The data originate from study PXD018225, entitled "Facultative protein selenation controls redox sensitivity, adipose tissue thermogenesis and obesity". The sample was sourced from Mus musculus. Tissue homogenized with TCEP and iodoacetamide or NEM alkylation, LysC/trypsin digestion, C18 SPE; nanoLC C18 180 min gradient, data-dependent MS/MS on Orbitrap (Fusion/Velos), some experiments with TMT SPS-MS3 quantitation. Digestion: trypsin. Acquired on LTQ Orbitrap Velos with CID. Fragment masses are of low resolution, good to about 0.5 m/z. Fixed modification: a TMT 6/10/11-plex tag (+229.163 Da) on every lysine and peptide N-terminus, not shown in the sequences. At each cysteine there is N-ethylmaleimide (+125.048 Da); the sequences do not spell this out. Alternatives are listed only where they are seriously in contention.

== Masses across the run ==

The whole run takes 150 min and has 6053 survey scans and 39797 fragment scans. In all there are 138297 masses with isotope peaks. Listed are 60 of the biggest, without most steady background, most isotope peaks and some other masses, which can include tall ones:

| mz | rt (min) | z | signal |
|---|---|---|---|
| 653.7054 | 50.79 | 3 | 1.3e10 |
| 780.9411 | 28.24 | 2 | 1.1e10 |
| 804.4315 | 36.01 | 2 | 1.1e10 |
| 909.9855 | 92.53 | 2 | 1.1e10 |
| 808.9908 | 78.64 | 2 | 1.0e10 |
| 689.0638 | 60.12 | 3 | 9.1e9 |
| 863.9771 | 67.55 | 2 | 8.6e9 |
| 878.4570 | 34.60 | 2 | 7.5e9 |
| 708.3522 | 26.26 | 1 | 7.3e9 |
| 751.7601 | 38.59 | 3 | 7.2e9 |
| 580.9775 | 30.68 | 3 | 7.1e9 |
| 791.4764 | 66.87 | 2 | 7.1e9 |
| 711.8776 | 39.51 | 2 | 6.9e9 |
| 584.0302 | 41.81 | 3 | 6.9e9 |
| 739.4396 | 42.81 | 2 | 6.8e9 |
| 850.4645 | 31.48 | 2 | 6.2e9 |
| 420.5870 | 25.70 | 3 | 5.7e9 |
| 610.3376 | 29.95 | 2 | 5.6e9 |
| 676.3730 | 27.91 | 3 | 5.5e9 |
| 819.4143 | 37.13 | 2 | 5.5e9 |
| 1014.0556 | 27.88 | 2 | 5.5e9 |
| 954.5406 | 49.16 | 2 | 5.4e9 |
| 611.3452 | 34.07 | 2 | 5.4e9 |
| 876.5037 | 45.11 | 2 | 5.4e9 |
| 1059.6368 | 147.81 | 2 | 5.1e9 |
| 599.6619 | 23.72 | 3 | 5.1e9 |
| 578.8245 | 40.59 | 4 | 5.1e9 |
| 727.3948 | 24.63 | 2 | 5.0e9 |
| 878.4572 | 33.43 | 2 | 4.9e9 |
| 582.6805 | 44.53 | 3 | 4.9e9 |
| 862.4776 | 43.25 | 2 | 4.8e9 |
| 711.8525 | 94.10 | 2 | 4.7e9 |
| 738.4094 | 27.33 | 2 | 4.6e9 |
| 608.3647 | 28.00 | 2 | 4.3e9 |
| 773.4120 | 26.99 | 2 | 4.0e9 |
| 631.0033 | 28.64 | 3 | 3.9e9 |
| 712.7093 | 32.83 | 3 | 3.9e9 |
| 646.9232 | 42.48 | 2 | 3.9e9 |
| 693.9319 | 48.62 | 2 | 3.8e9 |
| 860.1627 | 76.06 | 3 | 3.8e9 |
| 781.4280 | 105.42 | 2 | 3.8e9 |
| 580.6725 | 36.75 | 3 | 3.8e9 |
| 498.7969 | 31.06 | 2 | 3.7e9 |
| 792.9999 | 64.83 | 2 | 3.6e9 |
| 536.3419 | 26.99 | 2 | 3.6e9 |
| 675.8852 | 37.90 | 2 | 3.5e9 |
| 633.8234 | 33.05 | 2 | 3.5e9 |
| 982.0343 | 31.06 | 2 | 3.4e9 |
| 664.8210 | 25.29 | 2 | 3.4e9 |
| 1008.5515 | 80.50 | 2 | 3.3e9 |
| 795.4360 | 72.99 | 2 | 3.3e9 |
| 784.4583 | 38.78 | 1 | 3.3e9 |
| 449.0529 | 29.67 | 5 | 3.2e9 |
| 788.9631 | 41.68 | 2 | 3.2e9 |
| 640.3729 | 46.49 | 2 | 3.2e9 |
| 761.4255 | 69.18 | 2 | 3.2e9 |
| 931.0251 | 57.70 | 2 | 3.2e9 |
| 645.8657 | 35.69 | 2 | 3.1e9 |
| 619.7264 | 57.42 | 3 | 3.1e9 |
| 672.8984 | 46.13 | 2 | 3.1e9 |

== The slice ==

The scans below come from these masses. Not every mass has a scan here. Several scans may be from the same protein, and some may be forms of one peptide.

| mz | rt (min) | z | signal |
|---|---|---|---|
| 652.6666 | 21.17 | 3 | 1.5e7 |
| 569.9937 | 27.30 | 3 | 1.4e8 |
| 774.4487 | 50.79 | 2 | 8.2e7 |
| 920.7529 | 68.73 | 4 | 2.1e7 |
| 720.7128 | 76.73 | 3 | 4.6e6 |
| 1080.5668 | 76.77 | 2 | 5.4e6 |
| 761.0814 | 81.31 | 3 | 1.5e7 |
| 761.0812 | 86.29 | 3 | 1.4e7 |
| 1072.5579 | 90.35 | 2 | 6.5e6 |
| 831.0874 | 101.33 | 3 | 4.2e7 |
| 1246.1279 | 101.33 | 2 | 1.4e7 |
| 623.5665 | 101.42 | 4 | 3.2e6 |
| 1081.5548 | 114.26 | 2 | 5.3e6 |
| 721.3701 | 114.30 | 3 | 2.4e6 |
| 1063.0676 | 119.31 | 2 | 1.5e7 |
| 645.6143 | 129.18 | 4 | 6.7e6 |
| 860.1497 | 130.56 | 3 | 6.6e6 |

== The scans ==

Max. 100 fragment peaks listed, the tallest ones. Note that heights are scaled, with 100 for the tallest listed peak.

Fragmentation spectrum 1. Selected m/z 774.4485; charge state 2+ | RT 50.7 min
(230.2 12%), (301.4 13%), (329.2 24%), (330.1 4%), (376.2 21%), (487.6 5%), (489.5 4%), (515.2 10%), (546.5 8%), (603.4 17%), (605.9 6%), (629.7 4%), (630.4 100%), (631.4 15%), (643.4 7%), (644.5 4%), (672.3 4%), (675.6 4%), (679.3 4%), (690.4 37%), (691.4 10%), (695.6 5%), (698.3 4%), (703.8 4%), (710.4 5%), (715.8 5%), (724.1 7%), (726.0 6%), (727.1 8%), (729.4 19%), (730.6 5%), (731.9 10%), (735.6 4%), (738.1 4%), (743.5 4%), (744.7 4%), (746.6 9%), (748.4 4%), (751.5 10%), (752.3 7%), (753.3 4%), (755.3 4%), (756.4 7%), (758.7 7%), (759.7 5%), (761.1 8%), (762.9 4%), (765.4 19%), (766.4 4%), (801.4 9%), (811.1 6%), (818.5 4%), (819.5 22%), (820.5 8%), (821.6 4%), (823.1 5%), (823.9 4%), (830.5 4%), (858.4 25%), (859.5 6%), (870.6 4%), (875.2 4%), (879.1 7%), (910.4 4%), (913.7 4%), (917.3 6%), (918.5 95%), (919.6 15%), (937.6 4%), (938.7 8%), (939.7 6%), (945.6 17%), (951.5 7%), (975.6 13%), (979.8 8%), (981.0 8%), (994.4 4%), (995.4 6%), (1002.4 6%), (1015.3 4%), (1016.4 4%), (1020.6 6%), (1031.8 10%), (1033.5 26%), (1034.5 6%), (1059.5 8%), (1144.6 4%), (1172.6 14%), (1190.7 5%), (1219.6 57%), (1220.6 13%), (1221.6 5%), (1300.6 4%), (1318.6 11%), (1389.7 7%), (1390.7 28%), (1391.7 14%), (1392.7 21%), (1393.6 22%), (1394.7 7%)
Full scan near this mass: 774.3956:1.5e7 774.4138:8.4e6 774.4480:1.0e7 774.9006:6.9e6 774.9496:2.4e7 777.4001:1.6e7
Interpreted peaks:
y1 +K	376.2
y3 +GL	546.5
y4 +G	603.4
y5 +S	690.4
y6 +E	819.5
y7 +V	918.5
y8 +D	1033.5
y9 +W	1219.6
b1 +V	329.2
b2 +W	515.2
b3 +D	630.4
b4 +V	729.4
b5 +E	858.4
b7 +SG	1002.4
b8 +G	1059.5
b9 +L	1172.6
y5-H2O	672.3
y6-H2O	801.4
a5	830.5
a9	1144.6
prec-H2O²⁺	765.4
b3 M+1	631.4
y5 M+1	691.4
b4 M+1	730.6
y6 M+1	820.5
b5 M+1	859.5
y7 M+1	919.6
y8 M+1	1034.5
y9 M+1	1220.6
Possible identities:
1) VWDVESGGLK - 99%

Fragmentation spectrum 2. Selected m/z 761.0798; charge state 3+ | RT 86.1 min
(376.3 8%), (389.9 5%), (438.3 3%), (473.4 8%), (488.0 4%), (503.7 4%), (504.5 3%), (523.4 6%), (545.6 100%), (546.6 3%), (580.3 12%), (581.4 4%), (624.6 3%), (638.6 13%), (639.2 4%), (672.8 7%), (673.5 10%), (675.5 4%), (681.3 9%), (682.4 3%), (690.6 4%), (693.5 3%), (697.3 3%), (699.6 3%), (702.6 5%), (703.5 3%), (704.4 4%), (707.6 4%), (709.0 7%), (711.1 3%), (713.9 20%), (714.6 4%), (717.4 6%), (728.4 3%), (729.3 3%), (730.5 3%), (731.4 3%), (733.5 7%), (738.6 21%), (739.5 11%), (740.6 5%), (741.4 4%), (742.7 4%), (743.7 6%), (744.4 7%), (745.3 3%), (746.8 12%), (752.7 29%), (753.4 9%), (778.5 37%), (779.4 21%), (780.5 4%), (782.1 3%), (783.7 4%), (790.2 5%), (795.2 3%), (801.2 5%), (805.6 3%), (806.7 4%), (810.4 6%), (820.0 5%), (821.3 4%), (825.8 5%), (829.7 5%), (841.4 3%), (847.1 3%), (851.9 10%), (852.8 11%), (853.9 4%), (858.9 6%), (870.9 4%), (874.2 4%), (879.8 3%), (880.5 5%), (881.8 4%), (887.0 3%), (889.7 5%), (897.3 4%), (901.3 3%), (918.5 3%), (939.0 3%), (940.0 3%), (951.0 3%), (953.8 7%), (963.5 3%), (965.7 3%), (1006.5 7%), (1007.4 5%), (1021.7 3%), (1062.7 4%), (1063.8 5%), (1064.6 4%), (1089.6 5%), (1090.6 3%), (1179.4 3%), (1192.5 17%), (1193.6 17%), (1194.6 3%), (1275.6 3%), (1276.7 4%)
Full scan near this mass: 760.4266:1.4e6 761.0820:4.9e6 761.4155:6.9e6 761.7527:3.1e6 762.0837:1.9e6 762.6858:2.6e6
Interpreted peaks:
y1 +K	376.3
y3 +GF	580.3
y4 +T	681.3
y5 +P	778.5
y6 +C	1006.5
y7 +W	1192.5
b4	728.4
b7 +FVD	1089.6
b7²⁺	545.6
b8 +W	1275.6
b8²⁺	638.6
b9²⁺ +C	752.7
b11²⁺ +PT	851.9
y3 M+1	581.4
y4 M+1	682.4
y5 M+1	779.4
y6 M+1	1007.4
b7 M+1	1090.6
Possible identities:
1) RTIQFVDWCPTGFK - 99%

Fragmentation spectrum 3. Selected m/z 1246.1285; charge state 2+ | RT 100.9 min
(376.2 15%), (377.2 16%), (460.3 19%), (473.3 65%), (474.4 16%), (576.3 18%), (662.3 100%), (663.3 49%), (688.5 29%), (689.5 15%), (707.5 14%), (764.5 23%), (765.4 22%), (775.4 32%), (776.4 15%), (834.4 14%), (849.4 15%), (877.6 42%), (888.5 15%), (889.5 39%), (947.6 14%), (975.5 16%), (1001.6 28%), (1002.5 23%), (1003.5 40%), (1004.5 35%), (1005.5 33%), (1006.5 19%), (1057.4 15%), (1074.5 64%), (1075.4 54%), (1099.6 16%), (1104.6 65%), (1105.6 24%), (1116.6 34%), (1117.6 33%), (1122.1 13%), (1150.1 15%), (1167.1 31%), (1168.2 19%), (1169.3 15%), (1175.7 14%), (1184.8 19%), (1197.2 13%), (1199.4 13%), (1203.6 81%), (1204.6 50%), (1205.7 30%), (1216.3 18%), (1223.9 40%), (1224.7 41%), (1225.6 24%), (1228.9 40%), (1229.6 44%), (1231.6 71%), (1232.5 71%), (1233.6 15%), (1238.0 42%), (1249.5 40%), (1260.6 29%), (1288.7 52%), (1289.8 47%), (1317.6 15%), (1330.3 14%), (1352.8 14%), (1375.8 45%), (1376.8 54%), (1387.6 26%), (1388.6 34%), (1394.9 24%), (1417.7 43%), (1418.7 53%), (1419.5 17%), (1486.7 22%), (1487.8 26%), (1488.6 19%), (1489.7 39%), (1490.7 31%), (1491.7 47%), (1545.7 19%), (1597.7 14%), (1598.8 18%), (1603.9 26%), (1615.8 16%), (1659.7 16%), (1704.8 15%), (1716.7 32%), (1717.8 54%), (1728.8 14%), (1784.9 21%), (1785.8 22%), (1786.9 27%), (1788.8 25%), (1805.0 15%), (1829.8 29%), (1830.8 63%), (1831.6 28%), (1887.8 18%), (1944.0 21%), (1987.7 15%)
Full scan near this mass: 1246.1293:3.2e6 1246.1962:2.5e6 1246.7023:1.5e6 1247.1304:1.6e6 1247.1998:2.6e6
Interpreted peaks:
y1 +K	376.2
y3 +AE	576.3
y8	1231.6
y9 +W	1417.7
y12 +NNA	1716.7
y13 +I	1829.8
b2 +MV	460.3
b4 +SD	662.3
b5 +I	775.4
b6 +N	889.5
b7 +N	1003.5
b8 +A	1074.5
b9 +W	1260.6
b10 +G	1317.6
b11 +C	1545.7
a7	975.5
b4 M+1	663.3
b5 M+1	776.4
b8 M+1	1075.4
Possible identities:
1) MVSDINNAWGCLEQAEK - 99%

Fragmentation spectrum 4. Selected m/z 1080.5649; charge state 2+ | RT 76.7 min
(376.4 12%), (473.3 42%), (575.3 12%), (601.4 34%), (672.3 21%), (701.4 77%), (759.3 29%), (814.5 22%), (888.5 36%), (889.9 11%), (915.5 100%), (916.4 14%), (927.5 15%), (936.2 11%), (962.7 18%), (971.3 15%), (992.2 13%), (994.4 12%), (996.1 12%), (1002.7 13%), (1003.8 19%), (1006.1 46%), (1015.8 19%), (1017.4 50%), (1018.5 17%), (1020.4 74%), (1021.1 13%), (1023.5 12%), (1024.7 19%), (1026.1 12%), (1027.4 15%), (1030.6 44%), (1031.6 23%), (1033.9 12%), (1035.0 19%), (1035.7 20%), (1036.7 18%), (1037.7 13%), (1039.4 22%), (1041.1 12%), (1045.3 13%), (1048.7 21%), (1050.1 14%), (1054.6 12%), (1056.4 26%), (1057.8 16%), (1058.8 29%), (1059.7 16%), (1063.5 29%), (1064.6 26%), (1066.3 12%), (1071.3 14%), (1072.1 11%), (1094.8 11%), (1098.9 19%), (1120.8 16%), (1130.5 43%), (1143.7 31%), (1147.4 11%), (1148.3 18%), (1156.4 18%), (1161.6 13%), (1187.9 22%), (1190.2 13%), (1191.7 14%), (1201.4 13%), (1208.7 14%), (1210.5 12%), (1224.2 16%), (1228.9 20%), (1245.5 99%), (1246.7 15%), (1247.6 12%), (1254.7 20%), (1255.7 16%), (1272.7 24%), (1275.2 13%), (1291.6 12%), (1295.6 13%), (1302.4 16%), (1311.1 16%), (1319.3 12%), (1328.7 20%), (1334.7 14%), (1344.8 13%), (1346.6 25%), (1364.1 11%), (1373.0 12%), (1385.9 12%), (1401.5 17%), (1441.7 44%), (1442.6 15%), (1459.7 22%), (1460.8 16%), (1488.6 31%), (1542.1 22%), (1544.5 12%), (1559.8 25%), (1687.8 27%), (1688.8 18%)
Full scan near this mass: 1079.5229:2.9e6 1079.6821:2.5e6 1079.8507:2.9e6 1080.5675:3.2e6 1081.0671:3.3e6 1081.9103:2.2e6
Interpreted peaks:
y1 +K	376.4
y2 +P	473.3
y3 +C	701.4
y4 +I	814.5
y5 +T	915.5
y6 +D	1030.6
y7 +L	1143.7
y8 +E	1272.7
y10 +SE	1488.6
y11 +A	1559.8
y12 +E	1688.8
b3 +ELE	601.4
b4 +A	672.3
b5 +S	759.3
b6 +E	888.5
b7 +E	1017.4
b8 +L	1130.5
b9 +D	1245.5
b10 +T	1346.6
b11 +I	1459.7
b12 +C	1687.8
b10-H2O	1328.7
b11-H2O	1441.7
y5 M+1	916.4
b7 M+1	1018.5
y6 M+1	1031.6
b9 M+1	1246.7
b11-H2O M+1	1442.6
b11 M+1	1460.8
Possible identities:
1) ELEASEELDTICPK - 99%

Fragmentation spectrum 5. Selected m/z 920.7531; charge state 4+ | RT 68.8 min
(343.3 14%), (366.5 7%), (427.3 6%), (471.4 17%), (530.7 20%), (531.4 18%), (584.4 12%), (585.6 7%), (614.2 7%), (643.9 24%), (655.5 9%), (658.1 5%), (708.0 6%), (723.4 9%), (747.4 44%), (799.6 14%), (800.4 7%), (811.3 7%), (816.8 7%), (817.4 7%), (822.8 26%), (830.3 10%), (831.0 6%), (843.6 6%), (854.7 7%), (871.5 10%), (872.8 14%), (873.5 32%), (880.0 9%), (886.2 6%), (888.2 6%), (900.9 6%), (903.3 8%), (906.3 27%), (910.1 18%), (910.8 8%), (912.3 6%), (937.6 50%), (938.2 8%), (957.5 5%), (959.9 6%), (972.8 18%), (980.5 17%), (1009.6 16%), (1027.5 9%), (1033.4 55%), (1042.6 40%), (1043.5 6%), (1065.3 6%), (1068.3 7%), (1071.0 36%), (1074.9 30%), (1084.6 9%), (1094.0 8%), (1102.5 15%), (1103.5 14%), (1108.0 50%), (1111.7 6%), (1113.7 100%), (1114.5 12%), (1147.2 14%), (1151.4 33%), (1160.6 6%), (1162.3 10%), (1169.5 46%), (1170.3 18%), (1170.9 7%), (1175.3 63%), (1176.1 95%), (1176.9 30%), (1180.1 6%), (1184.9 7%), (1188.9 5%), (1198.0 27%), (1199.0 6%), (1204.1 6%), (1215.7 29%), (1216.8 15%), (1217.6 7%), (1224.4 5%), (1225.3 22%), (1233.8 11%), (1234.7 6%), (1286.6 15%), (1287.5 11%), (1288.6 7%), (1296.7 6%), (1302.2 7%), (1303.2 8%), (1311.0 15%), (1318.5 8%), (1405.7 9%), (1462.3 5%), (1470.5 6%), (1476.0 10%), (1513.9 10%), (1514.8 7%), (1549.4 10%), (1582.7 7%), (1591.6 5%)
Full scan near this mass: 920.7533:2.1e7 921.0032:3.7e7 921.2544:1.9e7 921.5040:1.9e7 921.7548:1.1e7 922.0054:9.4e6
Interpreted peaks:
y7²⁺	530.7
y9 +PE	1286.6
y9²⁺	643.9
y13²⁺	830.3
y14²⁺ +V	880.0
y17³⁺ +RPC	747.4
y18²⁺ +E	1184.9
y21²⁺ +GIP	1318.5
y23²⁺ +SS	1405.7
y23³⁺	937.6
y24³⁺ +E	980.5
y25³⁺ +S	1009.6
y27³⁺ +IA	1071.0
y28³⁺ +Q	1113.7
b1 +I	343.3
b2 +Q	471.4
b3 +I	584.4
b4 +A	655.5
b6 +SE	871.5
b9 +SSG	1102.5
b10 +I	1215.7
b13²⁺ +PER	799.6
b17²⁺	1068.3
b19²⁺ +TG	1147.2
b20²⁺ +T	1198.0
b22²⁺ +PE	1311.0
b28³⁺	1169.5
b8-H2O	1027.5
b9-H2O	1084.6
b10 M+1	1216.8
y9 M+1	1287.5
Possible identities:
1) IQIASESSGIPERPCVLTGTPESIEQAKR - 99%

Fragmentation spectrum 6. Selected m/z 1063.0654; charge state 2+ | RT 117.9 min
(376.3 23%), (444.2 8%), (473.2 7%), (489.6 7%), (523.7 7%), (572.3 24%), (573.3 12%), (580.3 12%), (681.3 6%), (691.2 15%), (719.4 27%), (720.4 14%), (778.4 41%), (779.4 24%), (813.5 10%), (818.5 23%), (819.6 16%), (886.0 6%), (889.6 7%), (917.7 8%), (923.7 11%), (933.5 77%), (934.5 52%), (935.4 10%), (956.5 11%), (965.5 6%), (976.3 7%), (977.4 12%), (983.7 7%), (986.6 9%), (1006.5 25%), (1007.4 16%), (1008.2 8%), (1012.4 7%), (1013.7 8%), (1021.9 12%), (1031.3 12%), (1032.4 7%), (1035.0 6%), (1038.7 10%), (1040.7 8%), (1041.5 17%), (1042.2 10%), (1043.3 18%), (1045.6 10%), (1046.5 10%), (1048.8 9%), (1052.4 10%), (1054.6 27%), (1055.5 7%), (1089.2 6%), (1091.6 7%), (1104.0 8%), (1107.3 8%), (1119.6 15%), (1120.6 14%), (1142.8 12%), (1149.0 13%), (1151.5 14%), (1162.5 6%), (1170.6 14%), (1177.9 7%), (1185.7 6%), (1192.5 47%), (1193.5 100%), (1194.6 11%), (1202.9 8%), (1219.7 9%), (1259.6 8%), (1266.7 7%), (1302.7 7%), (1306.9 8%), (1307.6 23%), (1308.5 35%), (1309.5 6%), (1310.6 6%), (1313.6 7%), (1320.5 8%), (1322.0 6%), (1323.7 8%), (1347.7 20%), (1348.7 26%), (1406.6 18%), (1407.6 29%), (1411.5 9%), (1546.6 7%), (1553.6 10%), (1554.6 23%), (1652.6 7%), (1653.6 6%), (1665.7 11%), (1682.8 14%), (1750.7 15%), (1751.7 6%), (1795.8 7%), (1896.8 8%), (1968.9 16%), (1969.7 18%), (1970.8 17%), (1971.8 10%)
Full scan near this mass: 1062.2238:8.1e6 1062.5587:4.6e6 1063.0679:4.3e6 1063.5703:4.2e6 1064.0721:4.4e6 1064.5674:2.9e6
Against scan 2, this peptide measures about 156.10 Da lighter. The peaks in common include scan 2's y1, y3, y4, y5, y6 and y7. Moved by the same mass: scan 2's b4 to 572.3 (b3 here), b7 to 933.5 (b6 here), b8 to 1119.6 (b7 here).
Interpreted peaks:
y1 +K	376.3
y3 +GF	580.3
y4 +T	681.3
y5 +P	778.4
y6 +C	1006.5
y7 +W	1192.5
y8 +D	1307.6
y9 +V	1406.6
y10 +F	1553.6
b2 +TI	444.2
b3 +Q	572.3
b4 +F	719.4
b5 +V	818.5
b6 +D	933.5
b7 +W	1119.6
b8 +C	1347.7
a7	1091.6
b3 M+1	573.3
b4 M+1	720.4
y5 M+1	779.4
b6 M+1	934.5
y6 M+1	1007.4
Possible identities:
1) TIQFVDWCPTGFK - 99%

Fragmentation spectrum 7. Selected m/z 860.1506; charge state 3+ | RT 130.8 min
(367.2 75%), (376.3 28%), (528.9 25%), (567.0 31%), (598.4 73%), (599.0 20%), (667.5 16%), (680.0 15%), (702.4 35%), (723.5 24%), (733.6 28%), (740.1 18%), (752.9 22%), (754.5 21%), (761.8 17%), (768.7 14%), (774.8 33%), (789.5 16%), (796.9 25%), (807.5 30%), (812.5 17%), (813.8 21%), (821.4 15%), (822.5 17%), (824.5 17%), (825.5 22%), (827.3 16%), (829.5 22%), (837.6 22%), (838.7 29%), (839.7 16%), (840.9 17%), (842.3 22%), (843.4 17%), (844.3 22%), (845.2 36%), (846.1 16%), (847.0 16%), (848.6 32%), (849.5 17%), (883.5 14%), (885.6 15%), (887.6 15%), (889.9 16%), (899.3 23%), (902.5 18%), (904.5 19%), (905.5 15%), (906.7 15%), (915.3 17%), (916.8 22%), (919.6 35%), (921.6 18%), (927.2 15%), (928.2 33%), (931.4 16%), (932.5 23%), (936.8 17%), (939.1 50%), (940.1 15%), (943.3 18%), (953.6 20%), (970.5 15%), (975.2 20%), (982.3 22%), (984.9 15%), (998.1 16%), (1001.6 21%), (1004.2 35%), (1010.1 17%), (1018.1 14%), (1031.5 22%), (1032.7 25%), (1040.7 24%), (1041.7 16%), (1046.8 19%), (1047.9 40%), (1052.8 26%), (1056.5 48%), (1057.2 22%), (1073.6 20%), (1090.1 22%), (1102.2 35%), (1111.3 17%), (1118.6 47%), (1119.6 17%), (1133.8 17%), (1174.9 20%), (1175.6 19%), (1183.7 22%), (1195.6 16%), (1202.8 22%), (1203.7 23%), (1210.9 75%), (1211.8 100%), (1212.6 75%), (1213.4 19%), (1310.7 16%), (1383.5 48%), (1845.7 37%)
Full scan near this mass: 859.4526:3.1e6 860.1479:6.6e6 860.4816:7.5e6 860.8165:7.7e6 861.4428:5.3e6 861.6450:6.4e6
Interpreted peaks:
y1 +K	376.3
y2 +K	733.6
y2²⁺	367.2
y3 +D	848.6
y4 +A	919.6
y5 +I	1032.7
y6 +Y	1195.6
y6²⁺	598.4
y7 +D	1310.7
y9²⁺ +IV	761.8
y12²⁺ +PQE	939.1
y14²⁺ +MC	1118.6
b6	1056.5
b9 +IVD	1383.5
b14²⁺	1102.2
b11-H2O²⁺	821.4
b3 or y13³⁺	702.4
y3 M+1	849.5
Possible identities:
1) LMCPQEIVDYIADKK - 99%

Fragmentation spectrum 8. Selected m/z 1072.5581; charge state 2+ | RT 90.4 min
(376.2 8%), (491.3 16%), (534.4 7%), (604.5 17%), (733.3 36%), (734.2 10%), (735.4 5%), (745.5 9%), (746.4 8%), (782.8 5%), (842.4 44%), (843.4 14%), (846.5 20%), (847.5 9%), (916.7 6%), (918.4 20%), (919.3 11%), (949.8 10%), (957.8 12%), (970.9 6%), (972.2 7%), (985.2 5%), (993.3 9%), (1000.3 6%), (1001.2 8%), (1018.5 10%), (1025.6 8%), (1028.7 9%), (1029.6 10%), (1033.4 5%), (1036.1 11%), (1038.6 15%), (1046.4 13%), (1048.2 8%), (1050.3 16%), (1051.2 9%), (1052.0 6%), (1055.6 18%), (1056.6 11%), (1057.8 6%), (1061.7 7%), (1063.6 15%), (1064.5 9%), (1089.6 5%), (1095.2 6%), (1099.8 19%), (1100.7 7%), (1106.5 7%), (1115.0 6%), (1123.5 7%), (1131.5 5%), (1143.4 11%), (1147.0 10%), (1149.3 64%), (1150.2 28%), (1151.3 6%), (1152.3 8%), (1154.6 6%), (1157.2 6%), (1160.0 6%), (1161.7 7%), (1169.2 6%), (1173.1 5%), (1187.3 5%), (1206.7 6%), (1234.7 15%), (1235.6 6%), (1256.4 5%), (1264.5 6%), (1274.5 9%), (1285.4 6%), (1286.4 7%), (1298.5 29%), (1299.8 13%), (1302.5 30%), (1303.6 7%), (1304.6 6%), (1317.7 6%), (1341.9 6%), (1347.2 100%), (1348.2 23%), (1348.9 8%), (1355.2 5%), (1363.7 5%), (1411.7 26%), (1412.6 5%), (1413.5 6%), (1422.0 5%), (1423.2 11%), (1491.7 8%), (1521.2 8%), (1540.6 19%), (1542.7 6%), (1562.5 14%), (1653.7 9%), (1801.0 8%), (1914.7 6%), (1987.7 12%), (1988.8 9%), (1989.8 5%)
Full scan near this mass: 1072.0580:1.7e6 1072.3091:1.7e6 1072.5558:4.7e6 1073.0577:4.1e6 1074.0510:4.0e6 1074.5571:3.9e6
Interpreted peaks:
y1 +K	376.2
y3 +SA	534.4
y5 +PN	745.5
y6 +P	842.4
y8 +CC	1298.5
y9 +L	1411.7
y10 +E	1540.6
y11 +I	1653.7
y12 +F	1801.0
b2 +NF	491.3
b3 +I	604.5
b4 +E	733.3
b5 +L	846.5
b7 +CC	1302.5
b7-NH3	1285.4
prec-H2O²⁺	1063.6
b4 M+1	734.2
y6 M+1	843.4
b5 M+1	847.5
b7 M+1	1303.6
y9 M+1	1412.6
Possible identities:
1) NFIELCCPPNSAK - 99%

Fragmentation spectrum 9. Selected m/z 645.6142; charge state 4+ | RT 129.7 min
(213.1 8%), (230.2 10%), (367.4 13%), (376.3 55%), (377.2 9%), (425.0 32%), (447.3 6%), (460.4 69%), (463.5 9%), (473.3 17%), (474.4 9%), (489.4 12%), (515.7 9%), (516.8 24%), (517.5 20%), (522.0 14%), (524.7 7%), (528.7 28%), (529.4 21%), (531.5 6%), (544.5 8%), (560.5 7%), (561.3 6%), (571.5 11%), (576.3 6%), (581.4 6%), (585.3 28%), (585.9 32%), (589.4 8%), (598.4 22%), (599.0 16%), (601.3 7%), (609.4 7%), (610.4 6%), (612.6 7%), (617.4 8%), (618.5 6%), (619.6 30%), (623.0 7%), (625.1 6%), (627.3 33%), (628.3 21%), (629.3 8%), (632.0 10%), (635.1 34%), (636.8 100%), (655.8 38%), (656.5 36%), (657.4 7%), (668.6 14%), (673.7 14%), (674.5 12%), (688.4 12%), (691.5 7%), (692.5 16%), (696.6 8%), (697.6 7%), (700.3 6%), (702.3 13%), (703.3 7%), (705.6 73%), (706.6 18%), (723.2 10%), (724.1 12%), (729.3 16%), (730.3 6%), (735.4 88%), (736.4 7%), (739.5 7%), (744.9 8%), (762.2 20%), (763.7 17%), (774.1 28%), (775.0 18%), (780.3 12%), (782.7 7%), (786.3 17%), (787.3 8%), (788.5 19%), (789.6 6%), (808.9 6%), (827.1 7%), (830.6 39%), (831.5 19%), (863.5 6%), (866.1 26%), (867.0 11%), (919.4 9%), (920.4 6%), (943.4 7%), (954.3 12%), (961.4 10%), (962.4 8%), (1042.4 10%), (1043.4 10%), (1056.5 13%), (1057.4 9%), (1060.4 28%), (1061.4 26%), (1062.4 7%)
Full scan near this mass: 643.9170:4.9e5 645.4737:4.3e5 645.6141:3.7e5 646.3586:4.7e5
Interpreted peaks:
y1 +K	376.3
y2²⁺ +K	367.4
y3²⁺ +D	425.0
y4 +A	919.4
y4²⁺	460.4
y7²⁺ +DYI	655.8
y8²⁺ +V	705.6
y9²⁺ +I	762.2
b3 +LMC	702.3
b6 +PQE	1056.5
b7²⁺ +I	585.3
b8²⁺ +V	635.1
b9²⁺ +D	692.5
b10²⁺ +Y	774.1
b11²⁺ +I	830.6
b12²⁺ +A	866.1
y1 M+1	377.2
b3 M+1	703.3
y4 M+1	920.4
b6 M+1	1057.4
Possible identities:
1) LMCPQEIVDYIADKK isolated at M+1 - 99%

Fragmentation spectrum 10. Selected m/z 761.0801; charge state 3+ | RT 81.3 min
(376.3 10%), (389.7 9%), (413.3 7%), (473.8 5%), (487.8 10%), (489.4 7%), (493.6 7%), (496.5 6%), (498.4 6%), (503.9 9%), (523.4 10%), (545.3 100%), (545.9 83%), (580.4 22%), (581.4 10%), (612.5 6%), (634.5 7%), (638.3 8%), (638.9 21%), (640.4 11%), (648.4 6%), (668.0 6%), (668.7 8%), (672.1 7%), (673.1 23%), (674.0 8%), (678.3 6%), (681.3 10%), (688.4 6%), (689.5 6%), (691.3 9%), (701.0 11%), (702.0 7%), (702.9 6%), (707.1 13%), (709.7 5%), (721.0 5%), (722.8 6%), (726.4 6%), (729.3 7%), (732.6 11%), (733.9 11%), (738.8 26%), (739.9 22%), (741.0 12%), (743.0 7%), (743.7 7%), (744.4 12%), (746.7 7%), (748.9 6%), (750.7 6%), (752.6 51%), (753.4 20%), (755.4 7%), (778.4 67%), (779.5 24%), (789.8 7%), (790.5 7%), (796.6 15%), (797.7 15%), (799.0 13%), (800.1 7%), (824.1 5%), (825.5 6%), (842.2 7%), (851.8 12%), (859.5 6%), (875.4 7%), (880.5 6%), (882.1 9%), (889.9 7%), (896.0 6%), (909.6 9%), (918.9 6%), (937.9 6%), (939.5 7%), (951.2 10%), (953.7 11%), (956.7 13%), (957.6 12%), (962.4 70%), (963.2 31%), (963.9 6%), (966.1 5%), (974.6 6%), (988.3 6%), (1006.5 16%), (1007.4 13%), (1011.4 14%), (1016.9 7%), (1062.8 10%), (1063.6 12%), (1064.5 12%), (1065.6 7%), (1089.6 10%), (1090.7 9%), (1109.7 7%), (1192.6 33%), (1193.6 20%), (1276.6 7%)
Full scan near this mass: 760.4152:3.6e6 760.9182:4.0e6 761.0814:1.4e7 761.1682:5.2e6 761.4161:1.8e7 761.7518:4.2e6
The same precursor as scan 2, but 5 min earlier. The peaks in common include that scan's b9²⁺, b11²⁺, y1, y3, y4, y5, y6 and y7.
Interpreted peaks:
y1 +K	376.3
y2 +F	523.4
y3 +G	580.4
y4 +T	681.3
y5 +P	778.4
y5²⁺	389.7
y6 +C	1006.5
y6²⁺	503.9
y7 +W	1192.6
b5	875.4
b6 +V	974.6
b6²⁺	487.8
b7 +D	1089.6
b7²⁺	545.3
b8²⁺ +W	638.3
b9²⁺ +C	752.6
b11²⁺ +PT	851.8
b13²⁺ +GF	953.7
y3 M+1	581.4
y5 M+1	779.5
y6 M+1	1007.4
b7 M+1	1090.7
y7 M+1	1193.6
Possible identities:
1) RTIQFVDWCPTGFK - 99%

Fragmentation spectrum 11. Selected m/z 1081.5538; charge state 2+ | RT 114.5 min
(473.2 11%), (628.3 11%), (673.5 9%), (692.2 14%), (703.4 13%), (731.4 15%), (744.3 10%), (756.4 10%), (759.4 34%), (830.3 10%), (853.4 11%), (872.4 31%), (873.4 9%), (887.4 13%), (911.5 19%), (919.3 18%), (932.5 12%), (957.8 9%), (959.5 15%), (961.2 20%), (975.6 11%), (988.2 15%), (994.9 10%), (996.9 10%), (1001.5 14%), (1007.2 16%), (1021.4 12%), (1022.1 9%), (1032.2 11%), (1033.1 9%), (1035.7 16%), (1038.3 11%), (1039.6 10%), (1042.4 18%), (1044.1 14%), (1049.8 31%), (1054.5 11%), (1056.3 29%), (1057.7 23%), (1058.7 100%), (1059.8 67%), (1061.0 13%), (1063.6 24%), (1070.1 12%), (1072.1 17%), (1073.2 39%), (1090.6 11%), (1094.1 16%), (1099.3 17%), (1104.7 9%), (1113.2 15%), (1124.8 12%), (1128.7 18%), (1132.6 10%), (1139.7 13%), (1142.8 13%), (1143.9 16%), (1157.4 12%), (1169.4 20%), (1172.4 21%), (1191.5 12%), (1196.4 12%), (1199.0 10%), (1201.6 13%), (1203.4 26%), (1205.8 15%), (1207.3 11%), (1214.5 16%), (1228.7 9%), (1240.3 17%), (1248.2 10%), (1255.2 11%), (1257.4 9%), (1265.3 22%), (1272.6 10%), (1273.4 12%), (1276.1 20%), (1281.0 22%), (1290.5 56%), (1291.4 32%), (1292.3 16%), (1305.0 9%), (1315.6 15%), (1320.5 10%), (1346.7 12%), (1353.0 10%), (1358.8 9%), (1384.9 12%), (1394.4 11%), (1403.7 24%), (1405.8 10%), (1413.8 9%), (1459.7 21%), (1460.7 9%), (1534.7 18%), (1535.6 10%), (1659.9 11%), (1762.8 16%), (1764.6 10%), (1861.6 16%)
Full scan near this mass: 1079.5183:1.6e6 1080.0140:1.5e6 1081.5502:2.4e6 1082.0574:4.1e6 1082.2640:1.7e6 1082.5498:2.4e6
Interpreted peaks:
y6	703.4
y8 +AI	887.4
y12	1290.5
y13 +L	1403.7
y14 +M	1534.7
y15 +C	1762.8
b3 +AVC	628.3
b4 +M	759.4
b5 +L	872.4
b6 +S	959.5
b10	1346.7
b11 +I	1459.7
b13 +AE	1659.9
y12-H2O	1272.6
a4	731.4
b5 M+1	873.4
y12 M+1	1291.4
b11 M+1	1460.7
y14 M+1	1535.6
Possible identities:
1) AVCMLSNTTAIAEAWAR - 99%

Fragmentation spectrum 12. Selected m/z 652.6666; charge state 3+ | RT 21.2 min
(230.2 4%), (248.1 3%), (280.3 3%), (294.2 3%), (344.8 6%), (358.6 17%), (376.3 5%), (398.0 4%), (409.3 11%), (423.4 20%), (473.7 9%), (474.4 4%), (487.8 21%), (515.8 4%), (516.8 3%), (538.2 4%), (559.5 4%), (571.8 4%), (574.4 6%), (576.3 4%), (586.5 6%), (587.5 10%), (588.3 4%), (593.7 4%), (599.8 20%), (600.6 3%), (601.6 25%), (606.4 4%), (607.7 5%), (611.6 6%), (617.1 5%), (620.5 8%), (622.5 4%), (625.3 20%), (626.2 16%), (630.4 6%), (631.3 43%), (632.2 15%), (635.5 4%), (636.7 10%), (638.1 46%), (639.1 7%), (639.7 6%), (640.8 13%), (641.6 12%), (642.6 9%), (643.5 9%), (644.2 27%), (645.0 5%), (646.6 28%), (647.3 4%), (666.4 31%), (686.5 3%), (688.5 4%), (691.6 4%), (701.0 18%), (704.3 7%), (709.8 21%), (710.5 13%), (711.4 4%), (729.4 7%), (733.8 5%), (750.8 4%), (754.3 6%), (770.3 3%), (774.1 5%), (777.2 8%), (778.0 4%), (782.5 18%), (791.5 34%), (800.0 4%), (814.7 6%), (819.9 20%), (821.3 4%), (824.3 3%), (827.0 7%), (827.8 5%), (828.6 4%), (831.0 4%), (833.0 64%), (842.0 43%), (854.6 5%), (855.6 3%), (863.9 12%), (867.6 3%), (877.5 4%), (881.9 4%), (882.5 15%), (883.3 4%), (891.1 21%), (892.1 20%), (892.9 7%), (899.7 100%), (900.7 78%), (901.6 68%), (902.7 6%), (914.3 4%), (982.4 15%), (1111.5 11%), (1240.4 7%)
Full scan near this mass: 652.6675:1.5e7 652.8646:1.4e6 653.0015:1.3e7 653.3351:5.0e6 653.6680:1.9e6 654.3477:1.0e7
Interpreted peaks:
y4	538.2
y5 +S	625.3
y6 +E	754.3
y7 +C	982.4
y8 +E	1111.5
b1 +K	587.5
b2²⁺ +E	358.6
b3²⁺ +E	423.4
b4²⁺ +E	487.8
b6²⁺ +CE	666.4
b7²⁺ +S	709.8
b8²⁺ +Y	791.5
b9²⁺ +T	842.0
b7-H2O²⁺	701.0
b8-H2O²⁺	782.5
b9-H2O²⁺	833.0
b10-H2O²⁺	882.5
a2	688.5
b1 M+1	588.3
Possible identities:
1) KEEECESYTVR - 99%

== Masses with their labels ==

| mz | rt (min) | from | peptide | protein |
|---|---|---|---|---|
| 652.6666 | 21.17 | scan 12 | KEEECESYTVR | Ptpra |
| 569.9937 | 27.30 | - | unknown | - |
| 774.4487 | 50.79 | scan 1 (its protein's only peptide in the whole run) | VWDVESGGLK | Wdr12 (rests on one peptide) |
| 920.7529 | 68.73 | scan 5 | IQIASESSGIPERPCVLTGTPESIEQAKR | a variant or close relative of Fubp1 |
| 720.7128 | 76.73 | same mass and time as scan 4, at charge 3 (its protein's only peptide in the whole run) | ELEASEELDTICPK | Glrx3 (rests on one peptide) |
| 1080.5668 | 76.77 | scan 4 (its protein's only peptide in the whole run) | ELEASEELDTICPK | Glrx3 (rests on one peptide) |
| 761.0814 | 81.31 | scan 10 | RTIQFVDWCPTGFK | Tuba1a (or a close relative) |
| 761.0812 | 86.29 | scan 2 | RTIQFVDWCPTGFK | Tuba1a (or a close relative) |
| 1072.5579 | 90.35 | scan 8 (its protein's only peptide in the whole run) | NFIELCCPPNSAK | Trmt2b (rests on one peptide) |
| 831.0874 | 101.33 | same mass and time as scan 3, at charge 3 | MVSDINNAWGCLEQAEK | Actn1 |
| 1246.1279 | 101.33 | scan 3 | MVSDINNAWGCLEQAEK | Actn1 |
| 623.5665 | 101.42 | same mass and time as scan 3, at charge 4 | MVSDINNAWGCLEQAEK | Actn1 |
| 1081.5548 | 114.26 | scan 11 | AVCMLSNTTAIAEAWAR | Tuba1a (or a close relative) |
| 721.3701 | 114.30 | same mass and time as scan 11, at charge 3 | AVCMLSNTTAIAEAWAR | Tuba1a (or a close relative) |
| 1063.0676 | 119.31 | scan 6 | TIQFVDWCPTGFK | Tuba1a (or a close relative) |
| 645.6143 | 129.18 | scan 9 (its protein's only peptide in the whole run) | LMCPQEIVDYIADKK isolated at M+1 | Ndufab1 (rests on one peptide) |
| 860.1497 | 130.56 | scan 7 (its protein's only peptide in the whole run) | LMCPQEIVDYIADKK | Ndufab1 (rests on one peptide) |

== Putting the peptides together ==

- Scans 2, 6, 10 and 11: 3 peptides of Tubulin alpha-1A chain (Tuba1a, P68369). These scans cover residues 339-352 and 374-390 of its 451 residues. Each could also come from a close relative.